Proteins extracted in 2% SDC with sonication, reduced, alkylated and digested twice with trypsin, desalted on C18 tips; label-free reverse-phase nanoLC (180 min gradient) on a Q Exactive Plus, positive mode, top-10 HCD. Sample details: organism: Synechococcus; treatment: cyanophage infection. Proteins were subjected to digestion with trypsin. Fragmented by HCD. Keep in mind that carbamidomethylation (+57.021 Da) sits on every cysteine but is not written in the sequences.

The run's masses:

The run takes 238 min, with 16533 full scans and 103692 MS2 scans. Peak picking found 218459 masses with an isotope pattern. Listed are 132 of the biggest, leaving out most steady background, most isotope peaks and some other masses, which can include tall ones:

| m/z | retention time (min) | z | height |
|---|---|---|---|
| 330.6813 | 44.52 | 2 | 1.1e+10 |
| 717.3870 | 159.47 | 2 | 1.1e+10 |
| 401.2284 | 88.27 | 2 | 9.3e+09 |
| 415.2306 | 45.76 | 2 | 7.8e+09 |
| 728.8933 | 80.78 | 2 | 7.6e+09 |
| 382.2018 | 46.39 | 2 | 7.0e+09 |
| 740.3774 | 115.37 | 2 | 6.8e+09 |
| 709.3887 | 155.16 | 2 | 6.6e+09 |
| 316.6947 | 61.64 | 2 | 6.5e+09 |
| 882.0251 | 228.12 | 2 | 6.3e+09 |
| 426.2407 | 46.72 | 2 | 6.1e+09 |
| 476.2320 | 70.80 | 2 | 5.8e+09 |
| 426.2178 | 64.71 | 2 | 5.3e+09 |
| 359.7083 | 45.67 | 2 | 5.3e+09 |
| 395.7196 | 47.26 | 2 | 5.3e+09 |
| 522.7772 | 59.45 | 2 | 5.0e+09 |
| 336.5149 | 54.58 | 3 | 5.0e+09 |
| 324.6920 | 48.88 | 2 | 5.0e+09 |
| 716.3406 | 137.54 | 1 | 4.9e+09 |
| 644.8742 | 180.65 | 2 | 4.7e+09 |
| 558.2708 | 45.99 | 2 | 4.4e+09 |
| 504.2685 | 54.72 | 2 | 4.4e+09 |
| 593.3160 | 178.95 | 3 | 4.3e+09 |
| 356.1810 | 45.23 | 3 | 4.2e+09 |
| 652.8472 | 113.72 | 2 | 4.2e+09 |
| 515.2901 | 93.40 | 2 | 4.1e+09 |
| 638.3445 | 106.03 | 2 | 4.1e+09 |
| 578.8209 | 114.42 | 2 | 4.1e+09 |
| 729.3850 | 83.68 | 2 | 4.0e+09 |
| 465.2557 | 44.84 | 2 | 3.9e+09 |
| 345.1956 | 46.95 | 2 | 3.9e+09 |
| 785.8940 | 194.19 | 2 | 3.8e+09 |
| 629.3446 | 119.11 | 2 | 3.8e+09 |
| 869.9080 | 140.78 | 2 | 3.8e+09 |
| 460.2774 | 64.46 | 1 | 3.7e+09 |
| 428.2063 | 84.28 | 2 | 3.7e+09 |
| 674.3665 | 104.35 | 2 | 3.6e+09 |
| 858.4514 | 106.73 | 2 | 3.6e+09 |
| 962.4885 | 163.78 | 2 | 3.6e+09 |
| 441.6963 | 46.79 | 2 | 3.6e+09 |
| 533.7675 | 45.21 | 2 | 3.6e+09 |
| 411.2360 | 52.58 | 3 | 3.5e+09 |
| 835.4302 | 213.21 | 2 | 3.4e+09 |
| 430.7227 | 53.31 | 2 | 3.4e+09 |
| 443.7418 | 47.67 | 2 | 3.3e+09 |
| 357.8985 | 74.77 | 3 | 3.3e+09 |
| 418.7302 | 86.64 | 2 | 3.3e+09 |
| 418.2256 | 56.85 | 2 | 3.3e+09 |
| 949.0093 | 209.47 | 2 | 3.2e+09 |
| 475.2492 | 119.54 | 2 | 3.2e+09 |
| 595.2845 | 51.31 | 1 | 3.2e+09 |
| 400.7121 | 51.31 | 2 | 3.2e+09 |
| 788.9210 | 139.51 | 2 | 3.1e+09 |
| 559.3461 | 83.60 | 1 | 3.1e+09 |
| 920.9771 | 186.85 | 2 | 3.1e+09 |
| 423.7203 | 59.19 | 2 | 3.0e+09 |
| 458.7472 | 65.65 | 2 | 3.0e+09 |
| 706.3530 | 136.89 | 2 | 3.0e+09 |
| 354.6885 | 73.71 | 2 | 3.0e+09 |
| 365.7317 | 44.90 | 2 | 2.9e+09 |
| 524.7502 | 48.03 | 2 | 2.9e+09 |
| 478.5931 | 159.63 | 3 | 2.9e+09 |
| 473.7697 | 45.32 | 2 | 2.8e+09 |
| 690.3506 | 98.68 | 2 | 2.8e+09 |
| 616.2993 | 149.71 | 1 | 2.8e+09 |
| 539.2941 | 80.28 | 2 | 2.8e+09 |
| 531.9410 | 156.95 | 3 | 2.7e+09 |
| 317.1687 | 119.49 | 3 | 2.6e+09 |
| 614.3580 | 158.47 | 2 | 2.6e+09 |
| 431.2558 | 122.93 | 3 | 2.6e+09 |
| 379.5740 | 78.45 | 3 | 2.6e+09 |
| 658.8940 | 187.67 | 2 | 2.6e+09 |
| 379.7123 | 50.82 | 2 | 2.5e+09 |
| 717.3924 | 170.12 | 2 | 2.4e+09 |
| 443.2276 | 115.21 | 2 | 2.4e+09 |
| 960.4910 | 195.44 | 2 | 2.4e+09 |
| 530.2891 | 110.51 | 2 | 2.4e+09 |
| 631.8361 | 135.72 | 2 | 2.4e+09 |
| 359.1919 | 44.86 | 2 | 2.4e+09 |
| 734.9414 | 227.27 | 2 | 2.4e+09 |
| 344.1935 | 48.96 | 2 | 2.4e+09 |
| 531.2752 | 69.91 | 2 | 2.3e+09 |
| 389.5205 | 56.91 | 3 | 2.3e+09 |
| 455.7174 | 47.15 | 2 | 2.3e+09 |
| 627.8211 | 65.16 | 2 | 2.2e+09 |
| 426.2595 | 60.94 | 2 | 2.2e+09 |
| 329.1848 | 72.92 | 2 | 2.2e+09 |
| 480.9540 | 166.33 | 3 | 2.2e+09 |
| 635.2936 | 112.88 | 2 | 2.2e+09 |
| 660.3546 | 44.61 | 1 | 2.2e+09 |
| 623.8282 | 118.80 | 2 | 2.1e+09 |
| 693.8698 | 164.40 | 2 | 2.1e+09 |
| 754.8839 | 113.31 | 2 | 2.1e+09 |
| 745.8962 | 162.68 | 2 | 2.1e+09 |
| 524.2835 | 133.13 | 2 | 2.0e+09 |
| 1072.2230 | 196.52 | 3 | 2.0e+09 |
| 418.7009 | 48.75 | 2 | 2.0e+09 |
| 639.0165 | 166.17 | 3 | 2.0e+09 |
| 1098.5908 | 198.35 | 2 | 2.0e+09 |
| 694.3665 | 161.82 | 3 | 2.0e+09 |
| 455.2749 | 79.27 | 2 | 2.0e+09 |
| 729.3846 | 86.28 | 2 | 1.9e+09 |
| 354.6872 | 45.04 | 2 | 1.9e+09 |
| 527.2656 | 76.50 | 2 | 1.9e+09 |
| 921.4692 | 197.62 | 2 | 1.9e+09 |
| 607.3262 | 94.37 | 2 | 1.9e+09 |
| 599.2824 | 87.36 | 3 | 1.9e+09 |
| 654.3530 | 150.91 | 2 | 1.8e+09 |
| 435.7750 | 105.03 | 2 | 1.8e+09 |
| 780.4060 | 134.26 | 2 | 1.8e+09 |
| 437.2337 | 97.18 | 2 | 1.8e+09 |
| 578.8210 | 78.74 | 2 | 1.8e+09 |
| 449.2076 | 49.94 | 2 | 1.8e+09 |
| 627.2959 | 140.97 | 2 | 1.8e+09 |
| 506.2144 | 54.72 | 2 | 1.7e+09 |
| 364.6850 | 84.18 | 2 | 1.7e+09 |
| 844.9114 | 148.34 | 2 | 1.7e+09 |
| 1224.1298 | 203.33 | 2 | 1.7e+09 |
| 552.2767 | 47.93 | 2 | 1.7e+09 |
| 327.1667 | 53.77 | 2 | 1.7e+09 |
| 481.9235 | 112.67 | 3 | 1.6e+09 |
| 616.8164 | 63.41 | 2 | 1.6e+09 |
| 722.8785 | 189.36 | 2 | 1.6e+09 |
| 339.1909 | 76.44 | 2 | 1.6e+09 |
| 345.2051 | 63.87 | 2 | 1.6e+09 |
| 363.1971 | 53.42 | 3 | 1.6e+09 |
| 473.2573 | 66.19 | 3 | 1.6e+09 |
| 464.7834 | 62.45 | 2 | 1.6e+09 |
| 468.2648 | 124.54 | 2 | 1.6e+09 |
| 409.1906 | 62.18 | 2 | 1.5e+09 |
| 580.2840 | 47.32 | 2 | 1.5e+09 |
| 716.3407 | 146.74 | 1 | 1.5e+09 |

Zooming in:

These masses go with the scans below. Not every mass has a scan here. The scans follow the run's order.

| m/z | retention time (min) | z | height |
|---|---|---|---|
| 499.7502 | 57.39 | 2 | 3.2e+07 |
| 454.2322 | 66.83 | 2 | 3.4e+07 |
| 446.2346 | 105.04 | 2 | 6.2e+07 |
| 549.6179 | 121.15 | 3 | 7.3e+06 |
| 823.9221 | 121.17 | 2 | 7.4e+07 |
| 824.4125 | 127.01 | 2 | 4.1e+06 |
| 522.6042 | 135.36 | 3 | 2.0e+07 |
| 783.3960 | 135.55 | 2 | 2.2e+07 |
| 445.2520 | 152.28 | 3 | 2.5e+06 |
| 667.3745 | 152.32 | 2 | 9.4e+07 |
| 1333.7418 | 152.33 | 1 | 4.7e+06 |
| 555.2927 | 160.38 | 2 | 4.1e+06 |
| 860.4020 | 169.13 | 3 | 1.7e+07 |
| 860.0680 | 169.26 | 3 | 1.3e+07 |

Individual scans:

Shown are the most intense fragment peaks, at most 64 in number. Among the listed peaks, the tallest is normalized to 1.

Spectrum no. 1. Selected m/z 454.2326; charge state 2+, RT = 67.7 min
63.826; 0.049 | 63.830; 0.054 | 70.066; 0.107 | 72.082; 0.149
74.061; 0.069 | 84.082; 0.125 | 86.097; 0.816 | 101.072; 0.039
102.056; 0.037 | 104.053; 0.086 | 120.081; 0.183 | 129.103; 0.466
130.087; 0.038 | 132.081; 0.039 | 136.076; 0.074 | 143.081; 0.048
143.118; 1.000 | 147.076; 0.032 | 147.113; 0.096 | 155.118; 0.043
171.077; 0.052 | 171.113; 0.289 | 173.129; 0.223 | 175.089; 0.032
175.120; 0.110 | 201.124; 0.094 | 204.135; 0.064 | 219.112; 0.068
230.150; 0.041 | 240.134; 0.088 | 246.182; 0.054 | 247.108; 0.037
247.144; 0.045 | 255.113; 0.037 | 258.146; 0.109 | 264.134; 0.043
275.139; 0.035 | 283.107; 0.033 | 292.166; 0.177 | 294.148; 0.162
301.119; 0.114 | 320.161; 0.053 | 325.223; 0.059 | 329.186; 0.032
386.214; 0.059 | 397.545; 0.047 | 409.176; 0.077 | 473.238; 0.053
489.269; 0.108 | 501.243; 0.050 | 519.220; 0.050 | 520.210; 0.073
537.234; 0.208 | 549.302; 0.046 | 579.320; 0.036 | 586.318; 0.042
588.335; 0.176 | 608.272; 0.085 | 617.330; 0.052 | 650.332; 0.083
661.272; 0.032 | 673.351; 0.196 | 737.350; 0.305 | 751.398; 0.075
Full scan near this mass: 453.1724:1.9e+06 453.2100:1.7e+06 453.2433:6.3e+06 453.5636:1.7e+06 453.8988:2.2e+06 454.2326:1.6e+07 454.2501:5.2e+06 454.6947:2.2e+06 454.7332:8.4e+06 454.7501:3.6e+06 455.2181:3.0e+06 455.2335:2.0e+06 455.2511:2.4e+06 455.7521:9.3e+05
What each peak is: y1 +K 147.113, y2 +M(+15.99) 294.148, y3 +D 409.176, y4 +Q 537.234, y6 +SI 737.350, b2 +GL 171.113, b3 +S 258.146, y1-H2O 129.103, y1-NH3 130.087, y4-CH4SO 473.238, y4-H2O 519.220, y4-NH3 520.210, y5-CH4SO 586.318, y6-CH4SO 673.351, b3-H2O 240.134, a2 143.118, a3 230.150, internal-LS-CO 173.129, internal-LS 201.124, imm. K-NH3 84.082, imm. L/I 86.097, imm. Q 101.072, imm. M 104.053
Best hit: GLSIQDM(+15.99)K
Match probability: 0.99
Next best: nothing close

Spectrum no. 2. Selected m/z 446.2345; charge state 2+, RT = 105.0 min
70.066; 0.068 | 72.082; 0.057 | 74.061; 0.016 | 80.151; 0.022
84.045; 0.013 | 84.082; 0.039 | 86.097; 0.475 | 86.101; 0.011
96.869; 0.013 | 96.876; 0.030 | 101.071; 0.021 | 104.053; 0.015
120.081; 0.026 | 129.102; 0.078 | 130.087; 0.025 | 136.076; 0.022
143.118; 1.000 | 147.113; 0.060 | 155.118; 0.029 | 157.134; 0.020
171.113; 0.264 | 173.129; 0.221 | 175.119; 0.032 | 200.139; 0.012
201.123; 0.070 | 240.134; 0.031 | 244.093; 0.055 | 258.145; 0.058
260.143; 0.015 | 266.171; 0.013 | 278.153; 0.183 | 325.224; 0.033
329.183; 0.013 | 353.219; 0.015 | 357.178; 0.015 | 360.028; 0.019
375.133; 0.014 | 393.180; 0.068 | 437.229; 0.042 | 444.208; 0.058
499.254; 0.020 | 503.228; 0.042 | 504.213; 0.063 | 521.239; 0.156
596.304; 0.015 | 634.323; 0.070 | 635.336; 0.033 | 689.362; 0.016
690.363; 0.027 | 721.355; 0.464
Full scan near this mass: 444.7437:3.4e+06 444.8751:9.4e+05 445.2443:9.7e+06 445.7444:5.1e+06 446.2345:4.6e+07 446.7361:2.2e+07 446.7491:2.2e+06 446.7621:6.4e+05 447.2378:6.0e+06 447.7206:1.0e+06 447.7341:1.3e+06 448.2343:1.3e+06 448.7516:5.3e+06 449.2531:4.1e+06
Compared with scan 1, the neutral mass is about 16.00 Da lighter. Recurring here: that scan's b2, b3 and y1. Shifted by that mass: that scan's y2 to 278.153, y3 to 393.180, y4 to 521.239, y6 to 721.355.
What each peak is: y1 +K 147.113, y2 +M 278.153, y3 +D 393.180, y4 +Q 521.239, y5 +I 634.323, y6 +S 721.355, b2 +GL 171.113, b3 +S 258.145, y1-H2O 129.102, y1-NH3 130.087, y2-H2O 260.143, y4-H2O 503.228, y4-NH3 504.213, b3-H2O 240.134, b4-H2O 353.219, b6-H2O 596.304, a2 143.118, precursor-H2O++ 437.229, internal-LS-CO 173.129, internal-LS 201.123, internal-QD 244.093, internal-SIQ 329.183, internal-IQD 357.178, internal-QDM 375.133, internal-SIQD 444.208, imm. Q-NH3 84.045, imm. K-NH3 84.082, imm. L/I 86.097, imm. Q 101.071, imm. M 104.053
Best hit: GLSIQDMK
Match probability: 0.99
Next best: nothing close

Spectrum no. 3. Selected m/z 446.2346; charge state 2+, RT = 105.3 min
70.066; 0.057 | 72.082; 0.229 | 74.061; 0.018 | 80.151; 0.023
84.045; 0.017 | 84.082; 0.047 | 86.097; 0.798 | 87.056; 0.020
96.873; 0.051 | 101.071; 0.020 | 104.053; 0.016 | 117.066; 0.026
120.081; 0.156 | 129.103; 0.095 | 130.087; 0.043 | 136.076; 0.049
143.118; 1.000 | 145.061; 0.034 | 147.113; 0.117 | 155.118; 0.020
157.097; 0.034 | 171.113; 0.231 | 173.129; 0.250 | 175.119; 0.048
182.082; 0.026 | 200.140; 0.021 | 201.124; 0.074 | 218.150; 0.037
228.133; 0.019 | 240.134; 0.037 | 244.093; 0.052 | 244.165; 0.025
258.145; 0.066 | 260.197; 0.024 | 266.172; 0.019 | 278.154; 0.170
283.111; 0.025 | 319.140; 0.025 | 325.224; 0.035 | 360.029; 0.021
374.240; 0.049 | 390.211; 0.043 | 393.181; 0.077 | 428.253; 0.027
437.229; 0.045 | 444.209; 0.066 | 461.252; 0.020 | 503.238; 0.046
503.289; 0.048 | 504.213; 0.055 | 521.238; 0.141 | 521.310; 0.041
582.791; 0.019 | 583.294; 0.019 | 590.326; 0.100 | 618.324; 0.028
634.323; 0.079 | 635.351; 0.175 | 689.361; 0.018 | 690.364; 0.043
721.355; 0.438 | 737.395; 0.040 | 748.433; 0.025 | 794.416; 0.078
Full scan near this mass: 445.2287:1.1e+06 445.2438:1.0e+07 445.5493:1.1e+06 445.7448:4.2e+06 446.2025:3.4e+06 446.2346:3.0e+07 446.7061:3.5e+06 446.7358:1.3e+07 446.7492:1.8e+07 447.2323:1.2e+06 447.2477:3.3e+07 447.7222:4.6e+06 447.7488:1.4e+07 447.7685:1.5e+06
Same precursor as scan 2 and at about the same time. Shared peaks include scan 2's b2, b3, y1, y2, y3, y4, y5 and y6.
What each peak is: y1 +K 147.113, y2 +M 278.154, y3 +D 393.181, y4 +Q 521.238, y5 +I 634.323, y6 +S 721.355, b2 +GL 171.113, b3 +S 258.145, y1-H2O 129.103, y1-NH3 130.087, y4-NH3 504.213, b3-H2O 240.134, a2 143.118, precursor-H2O++ 437.229, internal-LS-CO 173.129, internal-LS 201.124, internal-QD 244.093, internal-SIQD 444.209, imm. Q-NH3 84.045, imm. K-NH3 84.082, imm. L/I 86.097, imm. Q 101.071, imm. M 104.053
Best hit: GLSIQDMK
Match probability: 0.99
Next best: nothing close

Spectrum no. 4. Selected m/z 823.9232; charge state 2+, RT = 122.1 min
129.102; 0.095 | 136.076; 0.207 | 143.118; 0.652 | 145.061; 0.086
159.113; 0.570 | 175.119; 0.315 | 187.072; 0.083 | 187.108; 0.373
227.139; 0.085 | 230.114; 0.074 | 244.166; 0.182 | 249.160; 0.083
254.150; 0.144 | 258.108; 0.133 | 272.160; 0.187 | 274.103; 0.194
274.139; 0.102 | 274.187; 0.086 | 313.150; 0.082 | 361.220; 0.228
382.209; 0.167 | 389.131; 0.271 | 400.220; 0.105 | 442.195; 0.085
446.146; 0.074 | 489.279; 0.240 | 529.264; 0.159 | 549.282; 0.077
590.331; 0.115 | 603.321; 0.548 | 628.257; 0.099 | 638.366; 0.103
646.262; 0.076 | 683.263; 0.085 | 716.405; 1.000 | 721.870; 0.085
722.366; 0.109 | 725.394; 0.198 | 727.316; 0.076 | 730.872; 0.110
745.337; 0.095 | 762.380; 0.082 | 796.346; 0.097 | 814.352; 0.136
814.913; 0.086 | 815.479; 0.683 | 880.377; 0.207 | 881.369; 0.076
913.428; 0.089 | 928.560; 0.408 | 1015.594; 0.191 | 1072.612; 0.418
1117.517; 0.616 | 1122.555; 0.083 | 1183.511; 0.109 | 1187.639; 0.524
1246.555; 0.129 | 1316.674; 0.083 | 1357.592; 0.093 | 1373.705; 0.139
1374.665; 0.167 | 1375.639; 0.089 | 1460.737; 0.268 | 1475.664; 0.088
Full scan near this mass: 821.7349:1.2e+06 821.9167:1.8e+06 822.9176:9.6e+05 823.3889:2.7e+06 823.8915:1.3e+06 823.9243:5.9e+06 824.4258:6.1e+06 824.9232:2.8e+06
What each peak is: y1 +R 175.119, y2 +V 274.187, y3 +S 361.220, y4 +Q 489.279, y5 +N 603.321, y6 +L 716.405, y7 +V 815.479, y8 +L 928.560, y9 +S 1015.594, y10 +G 1072.612, y11 +D 1187.639, y12 +E 1316.674, y13 +G 1373.705, y14 +S 1460.737, y14++ 730.872, b2 +SV 187.108, b3 +S 274.139, y14-H2O++ 721.870, y14-NH3++ 722.366, b4-H2O 313.150, b5-H2O 442.195, b9-H2O 814.352, b10-H2O 913.428, a2 159.113, precursor-H2O++ 814.913, internal-SG 145.061, internal-GE 187.072, internal-SGE 274.103, internal-SGED 389.131
Best hit: SVSGEDGSLVLNQSVR
Match probability: 0.99
Next best: nothing close

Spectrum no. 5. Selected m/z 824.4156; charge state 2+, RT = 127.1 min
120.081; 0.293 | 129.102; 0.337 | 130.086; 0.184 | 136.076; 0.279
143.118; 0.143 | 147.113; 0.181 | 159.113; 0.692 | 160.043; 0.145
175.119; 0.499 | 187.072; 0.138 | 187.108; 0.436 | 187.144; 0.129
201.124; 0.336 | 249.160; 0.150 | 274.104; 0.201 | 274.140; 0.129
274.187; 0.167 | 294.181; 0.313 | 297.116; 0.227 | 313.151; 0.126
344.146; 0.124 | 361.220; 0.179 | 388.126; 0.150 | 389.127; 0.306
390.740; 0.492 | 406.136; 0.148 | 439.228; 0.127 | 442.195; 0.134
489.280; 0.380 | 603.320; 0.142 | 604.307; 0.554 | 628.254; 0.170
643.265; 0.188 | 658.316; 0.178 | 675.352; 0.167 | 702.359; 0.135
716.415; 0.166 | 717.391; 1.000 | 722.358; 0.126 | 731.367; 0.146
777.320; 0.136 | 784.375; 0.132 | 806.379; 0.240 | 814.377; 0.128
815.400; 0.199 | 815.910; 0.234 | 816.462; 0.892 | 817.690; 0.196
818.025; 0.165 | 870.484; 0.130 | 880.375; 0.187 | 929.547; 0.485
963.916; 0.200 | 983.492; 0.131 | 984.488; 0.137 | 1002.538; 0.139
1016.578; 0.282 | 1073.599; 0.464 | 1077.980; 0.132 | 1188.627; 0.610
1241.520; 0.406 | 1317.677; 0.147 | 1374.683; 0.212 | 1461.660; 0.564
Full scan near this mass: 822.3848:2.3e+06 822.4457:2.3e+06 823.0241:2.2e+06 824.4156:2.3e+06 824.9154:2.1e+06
Against scan 4, this peptide measures about 0.98 Da heavier. Recurring here: that scan's b2, b3, y1, y2, y3 and y4. Shifted by that mass: scan 4's y5 to 604.307, y6 to 717.391, y7 to 816.462, y8 to 929.547, y9 to 1016.578.
What each peak is: y1 +R 175.119, y2 +V 274.187, y3 +S 361.220, y4 +Q 489.280, y5 +N(+0.98) 604.307, y6 +L 717.391, y7 +V 816.462, y8 +L 929.547, y9 +S 1016.578, y10 +G 1073.599, y11 +D 1188.627, y12 +E 1317.677, y13 +G 1374.683, y14++ +S 731.367, b2 +SV 187.108, b3 +S 274.140, y14-H2O++ 722.358, b4-H2O 313.151, b5-H2O 442.195, a2 159.113, precursor-H2O++ 815.400, precursor-NH3++ 815.910, internal-GE 187.072, internal-SL 201.124, internal-SGE 274.104
Best hit: SVSGEDGSLVLN(+0.98)QSVR
Match probability: 0.98
Next best: nothing close

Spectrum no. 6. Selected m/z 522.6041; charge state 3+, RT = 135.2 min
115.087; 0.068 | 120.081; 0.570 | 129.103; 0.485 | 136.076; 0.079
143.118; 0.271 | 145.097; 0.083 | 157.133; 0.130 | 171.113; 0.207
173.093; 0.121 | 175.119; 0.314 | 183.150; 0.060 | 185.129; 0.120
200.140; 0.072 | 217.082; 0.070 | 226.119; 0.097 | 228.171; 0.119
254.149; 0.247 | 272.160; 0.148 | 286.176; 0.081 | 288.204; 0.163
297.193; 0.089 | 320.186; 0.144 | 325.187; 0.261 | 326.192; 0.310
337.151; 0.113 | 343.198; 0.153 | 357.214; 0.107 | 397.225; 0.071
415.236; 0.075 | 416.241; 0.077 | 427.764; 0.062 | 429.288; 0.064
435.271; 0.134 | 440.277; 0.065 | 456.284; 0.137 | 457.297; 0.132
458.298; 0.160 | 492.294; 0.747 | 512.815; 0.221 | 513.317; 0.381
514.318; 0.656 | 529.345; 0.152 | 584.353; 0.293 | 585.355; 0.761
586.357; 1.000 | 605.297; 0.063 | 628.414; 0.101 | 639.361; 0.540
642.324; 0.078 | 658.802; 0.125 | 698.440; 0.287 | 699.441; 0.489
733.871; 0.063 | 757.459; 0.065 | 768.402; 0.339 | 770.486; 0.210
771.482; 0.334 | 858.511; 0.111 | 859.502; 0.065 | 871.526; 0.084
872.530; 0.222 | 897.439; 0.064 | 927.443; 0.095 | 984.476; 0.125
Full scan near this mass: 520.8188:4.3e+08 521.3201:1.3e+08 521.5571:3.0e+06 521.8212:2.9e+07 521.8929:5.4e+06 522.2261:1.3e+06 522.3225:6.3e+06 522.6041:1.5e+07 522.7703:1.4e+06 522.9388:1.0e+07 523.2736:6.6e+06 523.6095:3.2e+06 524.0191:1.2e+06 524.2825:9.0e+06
What each peak is: y1 +R 175.119, y2 +L 288.204, y3 +F 435.271, y4 +G 492.294, y5 +F 639.361, y5++ 320.186, y6 +E 768.402, y7 +E 897.439, y8 +S 984.476, y10++ +PQ 605.297, y12++ +KE 733.871, b2 +VK 228.171, b3 +E 357.214, b8 927.443, imm. F 120.081
Best hit: VKEPQSEEFGFLR
Match probability: 0.99
Next best: nothing close

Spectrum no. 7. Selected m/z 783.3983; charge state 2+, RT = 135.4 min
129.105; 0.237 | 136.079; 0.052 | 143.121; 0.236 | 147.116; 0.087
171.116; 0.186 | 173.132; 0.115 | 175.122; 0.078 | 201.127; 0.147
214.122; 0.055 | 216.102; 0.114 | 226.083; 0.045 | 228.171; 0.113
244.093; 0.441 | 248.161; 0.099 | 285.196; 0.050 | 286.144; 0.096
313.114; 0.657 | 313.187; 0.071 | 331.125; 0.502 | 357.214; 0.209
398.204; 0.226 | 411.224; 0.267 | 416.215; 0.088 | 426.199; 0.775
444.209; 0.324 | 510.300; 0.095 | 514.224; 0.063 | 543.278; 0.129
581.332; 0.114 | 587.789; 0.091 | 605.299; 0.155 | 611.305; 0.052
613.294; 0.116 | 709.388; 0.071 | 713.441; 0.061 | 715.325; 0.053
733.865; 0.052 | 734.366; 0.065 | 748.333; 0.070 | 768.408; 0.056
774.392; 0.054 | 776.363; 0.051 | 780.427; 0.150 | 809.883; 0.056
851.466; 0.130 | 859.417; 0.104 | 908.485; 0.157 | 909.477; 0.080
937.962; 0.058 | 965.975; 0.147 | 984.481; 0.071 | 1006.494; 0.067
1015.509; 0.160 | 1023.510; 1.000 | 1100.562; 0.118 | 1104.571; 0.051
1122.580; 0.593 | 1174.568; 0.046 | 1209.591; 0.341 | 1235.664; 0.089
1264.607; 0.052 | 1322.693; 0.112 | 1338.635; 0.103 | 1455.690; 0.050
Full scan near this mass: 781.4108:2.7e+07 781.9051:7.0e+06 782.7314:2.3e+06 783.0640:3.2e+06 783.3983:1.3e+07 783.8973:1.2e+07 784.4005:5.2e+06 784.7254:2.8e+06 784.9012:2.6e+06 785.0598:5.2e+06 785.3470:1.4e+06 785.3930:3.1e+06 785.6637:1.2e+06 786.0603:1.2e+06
Same neutral mass as scan 6, at another charge and at about the same time. Shared peaks include that scan's b2, b3, y6, y8, y10++ and y12++.
What each peak is: y6 768.408, y8 +SE 984.481, y10 +PQ 1209.591, y10++ 605.299, y11 +E 1338.635, y12++ +K 733.865, b2 +VK 228.171, b3 +E 357.214, precursor-H2O++ 774.392, y12++ isotope 734.366
Best hit: VKEPQSEEFGFLR
Match probability: 0.90
Next best: nothing close

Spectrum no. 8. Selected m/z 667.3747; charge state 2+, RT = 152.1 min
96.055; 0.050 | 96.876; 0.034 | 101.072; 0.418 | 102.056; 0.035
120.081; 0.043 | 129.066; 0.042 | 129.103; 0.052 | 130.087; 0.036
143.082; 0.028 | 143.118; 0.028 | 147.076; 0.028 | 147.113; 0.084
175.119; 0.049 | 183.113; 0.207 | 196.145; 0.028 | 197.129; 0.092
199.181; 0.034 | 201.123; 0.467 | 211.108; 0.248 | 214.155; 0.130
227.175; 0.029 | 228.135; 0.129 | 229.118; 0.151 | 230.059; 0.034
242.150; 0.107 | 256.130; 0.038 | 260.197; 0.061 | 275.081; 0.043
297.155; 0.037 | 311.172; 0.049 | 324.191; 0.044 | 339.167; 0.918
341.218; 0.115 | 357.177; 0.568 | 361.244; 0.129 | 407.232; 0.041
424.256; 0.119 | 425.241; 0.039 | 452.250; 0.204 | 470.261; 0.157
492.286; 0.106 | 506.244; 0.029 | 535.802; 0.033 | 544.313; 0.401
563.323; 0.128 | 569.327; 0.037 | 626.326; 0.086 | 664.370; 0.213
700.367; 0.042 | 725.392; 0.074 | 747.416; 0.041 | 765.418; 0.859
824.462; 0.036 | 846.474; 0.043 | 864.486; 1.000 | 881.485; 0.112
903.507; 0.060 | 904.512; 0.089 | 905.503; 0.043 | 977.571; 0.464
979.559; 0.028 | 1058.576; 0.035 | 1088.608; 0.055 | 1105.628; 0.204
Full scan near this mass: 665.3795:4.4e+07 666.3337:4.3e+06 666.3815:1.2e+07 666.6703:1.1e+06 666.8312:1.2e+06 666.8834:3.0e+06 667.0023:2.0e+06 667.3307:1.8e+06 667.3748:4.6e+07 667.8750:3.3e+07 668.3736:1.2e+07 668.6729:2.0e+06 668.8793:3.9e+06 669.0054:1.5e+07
What each peak is: y1 +K 147.113, y2 +L 260.197, y3 +T 361.244, y4 +M 492.286, y5 +A 563.323, y6 +T 664.370, y7 +T 765.418, y8 +V 864.486, y9 +I 977.571, y10 +Q 1105.628, b2 +EV 229.118, b3 +Q 357.177, b4 +I 470.261, b5 +V 569.327, y1-H2O 129.103, y1-NH3 130.087, y8-H2O 846.474, y10-NH3 1088.608, y10-H2O++ 544.313, b2-H2O 211.108, b3-H2O 339.167, b4-H2O 452.250, a1 102.056, a2 201.123, internal-QI-CO 214.155, internal-VQ 228.135, internal-QI 242.150, internal-VQI 341.218, imm. Q 101.072
Best hit: EVQIVTTAMTLK
Match probability: 0.99
Next best: nothing close

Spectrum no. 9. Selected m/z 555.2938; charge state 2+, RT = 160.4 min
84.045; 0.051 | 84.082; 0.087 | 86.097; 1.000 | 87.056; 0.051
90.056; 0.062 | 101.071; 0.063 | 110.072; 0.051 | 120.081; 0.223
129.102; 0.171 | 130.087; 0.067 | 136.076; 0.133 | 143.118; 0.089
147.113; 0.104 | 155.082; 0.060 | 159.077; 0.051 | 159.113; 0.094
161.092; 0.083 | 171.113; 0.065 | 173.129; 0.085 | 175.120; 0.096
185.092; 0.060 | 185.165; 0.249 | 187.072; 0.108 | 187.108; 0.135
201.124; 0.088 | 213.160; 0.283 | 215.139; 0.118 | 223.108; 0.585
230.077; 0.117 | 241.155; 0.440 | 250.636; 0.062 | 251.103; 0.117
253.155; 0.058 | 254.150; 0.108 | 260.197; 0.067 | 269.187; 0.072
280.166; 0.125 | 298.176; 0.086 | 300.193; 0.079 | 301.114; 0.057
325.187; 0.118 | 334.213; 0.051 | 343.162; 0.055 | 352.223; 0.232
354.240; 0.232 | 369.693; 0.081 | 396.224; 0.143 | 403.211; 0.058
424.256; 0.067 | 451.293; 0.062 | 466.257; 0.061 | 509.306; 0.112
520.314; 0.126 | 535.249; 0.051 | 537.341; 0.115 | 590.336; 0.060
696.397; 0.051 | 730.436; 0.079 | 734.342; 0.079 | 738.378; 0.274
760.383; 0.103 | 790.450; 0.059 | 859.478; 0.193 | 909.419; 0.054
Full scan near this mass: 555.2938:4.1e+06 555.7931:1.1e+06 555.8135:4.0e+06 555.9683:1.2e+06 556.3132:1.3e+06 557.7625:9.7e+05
What each peak is: y1 +K 147.113, y2 +I 260.197, y6 730.436, y7 +E 859.478, b2 +SY 251.103, y1-H2O 129.102, y1-NH3 130.087, a2 223.108, imm. E-H2O 84.045, imm. K-NH3 84.082, imm. L/I 86.097, imm. Y 136.076
Best hit: SYEDLLEIK
Match probability: 0.55
Next best: something unlisted (0.45)

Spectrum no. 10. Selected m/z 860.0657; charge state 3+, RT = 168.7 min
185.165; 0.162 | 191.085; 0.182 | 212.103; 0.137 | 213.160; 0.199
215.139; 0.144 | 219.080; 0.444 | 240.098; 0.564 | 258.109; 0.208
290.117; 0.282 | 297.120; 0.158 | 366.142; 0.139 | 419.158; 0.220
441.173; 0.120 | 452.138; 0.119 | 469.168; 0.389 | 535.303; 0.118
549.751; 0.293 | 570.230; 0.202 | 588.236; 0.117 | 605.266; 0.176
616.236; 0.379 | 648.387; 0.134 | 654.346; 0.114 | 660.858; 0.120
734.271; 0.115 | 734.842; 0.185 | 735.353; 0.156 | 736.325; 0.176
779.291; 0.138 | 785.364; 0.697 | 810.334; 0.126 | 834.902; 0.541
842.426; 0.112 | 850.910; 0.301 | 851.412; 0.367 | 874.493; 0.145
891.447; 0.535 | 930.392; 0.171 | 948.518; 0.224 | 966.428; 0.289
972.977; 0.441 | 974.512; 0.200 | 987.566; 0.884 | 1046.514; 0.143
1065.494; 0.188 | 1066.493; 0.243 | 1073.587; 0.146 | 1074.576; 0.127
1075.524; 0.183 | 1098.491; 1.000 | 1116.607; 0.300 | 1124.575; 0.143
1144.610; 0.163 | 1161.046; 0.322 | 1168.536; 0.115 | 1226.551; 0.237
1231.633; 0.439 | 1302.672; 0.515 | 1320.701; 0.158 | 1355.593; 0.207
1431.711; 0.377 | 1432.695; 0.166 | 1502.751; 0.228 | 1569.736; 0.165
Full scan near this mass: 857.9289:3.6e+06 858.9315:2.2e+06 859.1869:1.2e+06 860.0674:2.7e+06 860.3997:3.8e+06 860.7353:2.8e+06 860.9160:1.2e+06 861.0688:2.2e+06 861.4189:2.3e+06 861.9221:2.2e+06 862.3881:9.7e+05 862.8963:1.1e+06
What each peak is: y5 736.325, y7 +GH 930.392, y9 +PA 1098.491, y9++ 549.751, y10 +Q 1226.551, y11 +E 1355.593, y12++ +L 734.842, y13 +T 1569.736, y13++ 785.364, y14++ +V 834.902, y15++ +L 891.447, y16++ +Y 972.977, y17++ +F 1046.514, y20++ +GN(+0.98)G 1161.046, b2 +EQ 258.109, y10-NH3++ 605.266, y18-NH3++ 1066.493, b2-H2O 240.098, b3-H2O 297.120, b5-H2O 469.168, b6-H2O 616.236, b7-H2O 779.291, internal-LV-CO 185.165, internal-LV 213.160, internal-TL 215.139
Best hit: EQGN(+0.98)GFYLVTLEQPAGHQCLCR
Match probability: 0.85
Next best: something unlisted (0.15)

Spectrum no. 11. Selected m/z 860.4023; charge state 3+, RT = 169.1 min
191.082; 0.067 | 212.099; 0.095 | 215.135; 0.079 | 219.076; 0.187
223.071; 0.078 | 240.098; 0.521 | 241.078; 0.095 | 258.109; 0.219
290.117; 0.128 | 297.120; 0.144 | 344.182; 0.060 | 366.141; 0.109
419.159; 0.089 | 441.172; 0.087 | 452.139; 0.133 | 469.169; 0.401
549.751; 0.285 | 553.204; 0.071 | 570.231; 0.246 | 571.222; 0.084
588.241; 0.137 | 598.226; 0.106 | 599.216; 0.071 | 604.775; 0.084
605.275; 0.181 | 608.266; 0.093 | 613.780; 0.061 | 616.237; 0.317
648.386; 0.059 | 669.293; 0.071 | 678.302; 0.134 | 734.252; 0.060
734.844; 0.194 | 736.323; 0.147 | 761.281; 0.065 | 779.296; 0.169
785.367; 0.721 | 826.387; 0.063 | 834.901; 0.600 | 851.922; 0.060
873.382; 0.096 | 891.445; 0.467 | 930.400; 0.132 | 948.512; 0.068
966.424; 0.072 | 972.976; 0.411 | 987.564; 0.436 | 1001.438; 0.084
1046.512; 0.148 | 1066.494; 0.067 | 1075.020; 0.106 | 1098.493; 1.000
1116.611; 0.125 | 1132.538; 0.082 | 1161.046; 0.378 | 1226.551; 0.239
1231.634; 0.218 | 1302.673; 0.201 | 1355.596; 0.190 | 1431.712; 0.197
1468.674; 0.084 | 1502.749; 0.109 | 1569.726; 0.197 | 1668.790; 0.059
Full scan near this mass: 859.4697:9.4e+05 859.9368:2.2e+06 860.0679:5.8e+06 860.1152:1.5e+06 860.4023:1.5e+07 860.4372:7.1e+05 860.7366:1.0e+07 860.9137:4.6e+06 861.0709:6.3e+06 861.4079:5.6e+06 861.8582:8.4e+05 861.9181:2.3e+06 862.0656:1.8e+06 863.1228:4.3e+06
What each peak is: y4 608.266, y5 +Q 736.323, y6 +H 873.382, y7 +G 930.400, y8 +A 1001.438, y9 +P 1098.493, y9++ 549.751, y10 +Q 1226.551, y10++ 613.780, y11 +E 1355.596, y11++ 678.302, y12 +L 1468.674, y12++ 734.844, y13 +T 1569.726, y13++ 785.367, y14 +V 1668.790, y14++ 834.901, y15++ +L 891.445, y16++ +Y 972.976, y17++ +F 1046.512, y18++ +G 1075.020, y19++ +N(+0.98) 1132.538, y20++ +G 1161.046, b2 +EQ 258.109, y11-H2O++ 669.293, y14-NH3++ 826.387, b2-H2O 240.098, b3-H2O 297.120, b5-H2O 469.169, b6-H2O 616.237, b7-H2O 779.296, internal-TLE 344.182
Best hit: EQGN(+0.98)GFYLVTLEQPAGHQCLCR picked at isotope +1
Match probability: 0.90
Next best: nothing close

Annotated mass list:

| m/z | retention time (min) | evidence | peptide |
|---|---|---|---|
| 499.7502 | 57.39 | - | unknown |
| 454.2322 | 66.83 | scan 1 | GLSIQDM(+15.99)K |
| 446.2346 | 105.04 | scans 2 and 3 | GLSIQDMK |
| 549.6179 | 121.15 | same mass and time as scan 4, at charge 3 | SVSGEDGSLVLNQSVR |
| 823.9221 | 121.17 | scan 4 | SVSGEDGSLVLNQSVR |
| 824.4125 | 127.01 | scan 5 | SVSGEDGSLVLN(+0.98)QSVR |
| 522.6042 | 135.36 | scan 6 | VKEPQSEEFGFLR |
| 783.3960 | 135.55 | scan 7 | VKEPQSEEFGFLR |
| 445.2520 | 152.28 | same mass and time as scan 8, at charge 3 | EVQIVTTAMTLK |
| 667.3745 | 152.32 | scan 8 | EVQIVTTAMTLK |
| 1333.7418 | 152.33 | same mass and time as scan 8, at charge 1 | EVQIVTTAMTLK |
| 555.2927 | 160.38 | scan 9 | SYEDLLEIK (uncertain) |
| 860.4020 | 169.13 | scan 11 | EQGN(+0.98)GFYLVTLEQPAGHQCLCR picked at isotope +1 |
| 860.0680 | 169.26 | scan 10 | EQGN(+0.98)GFYLVTLEQPAGHQCLCR |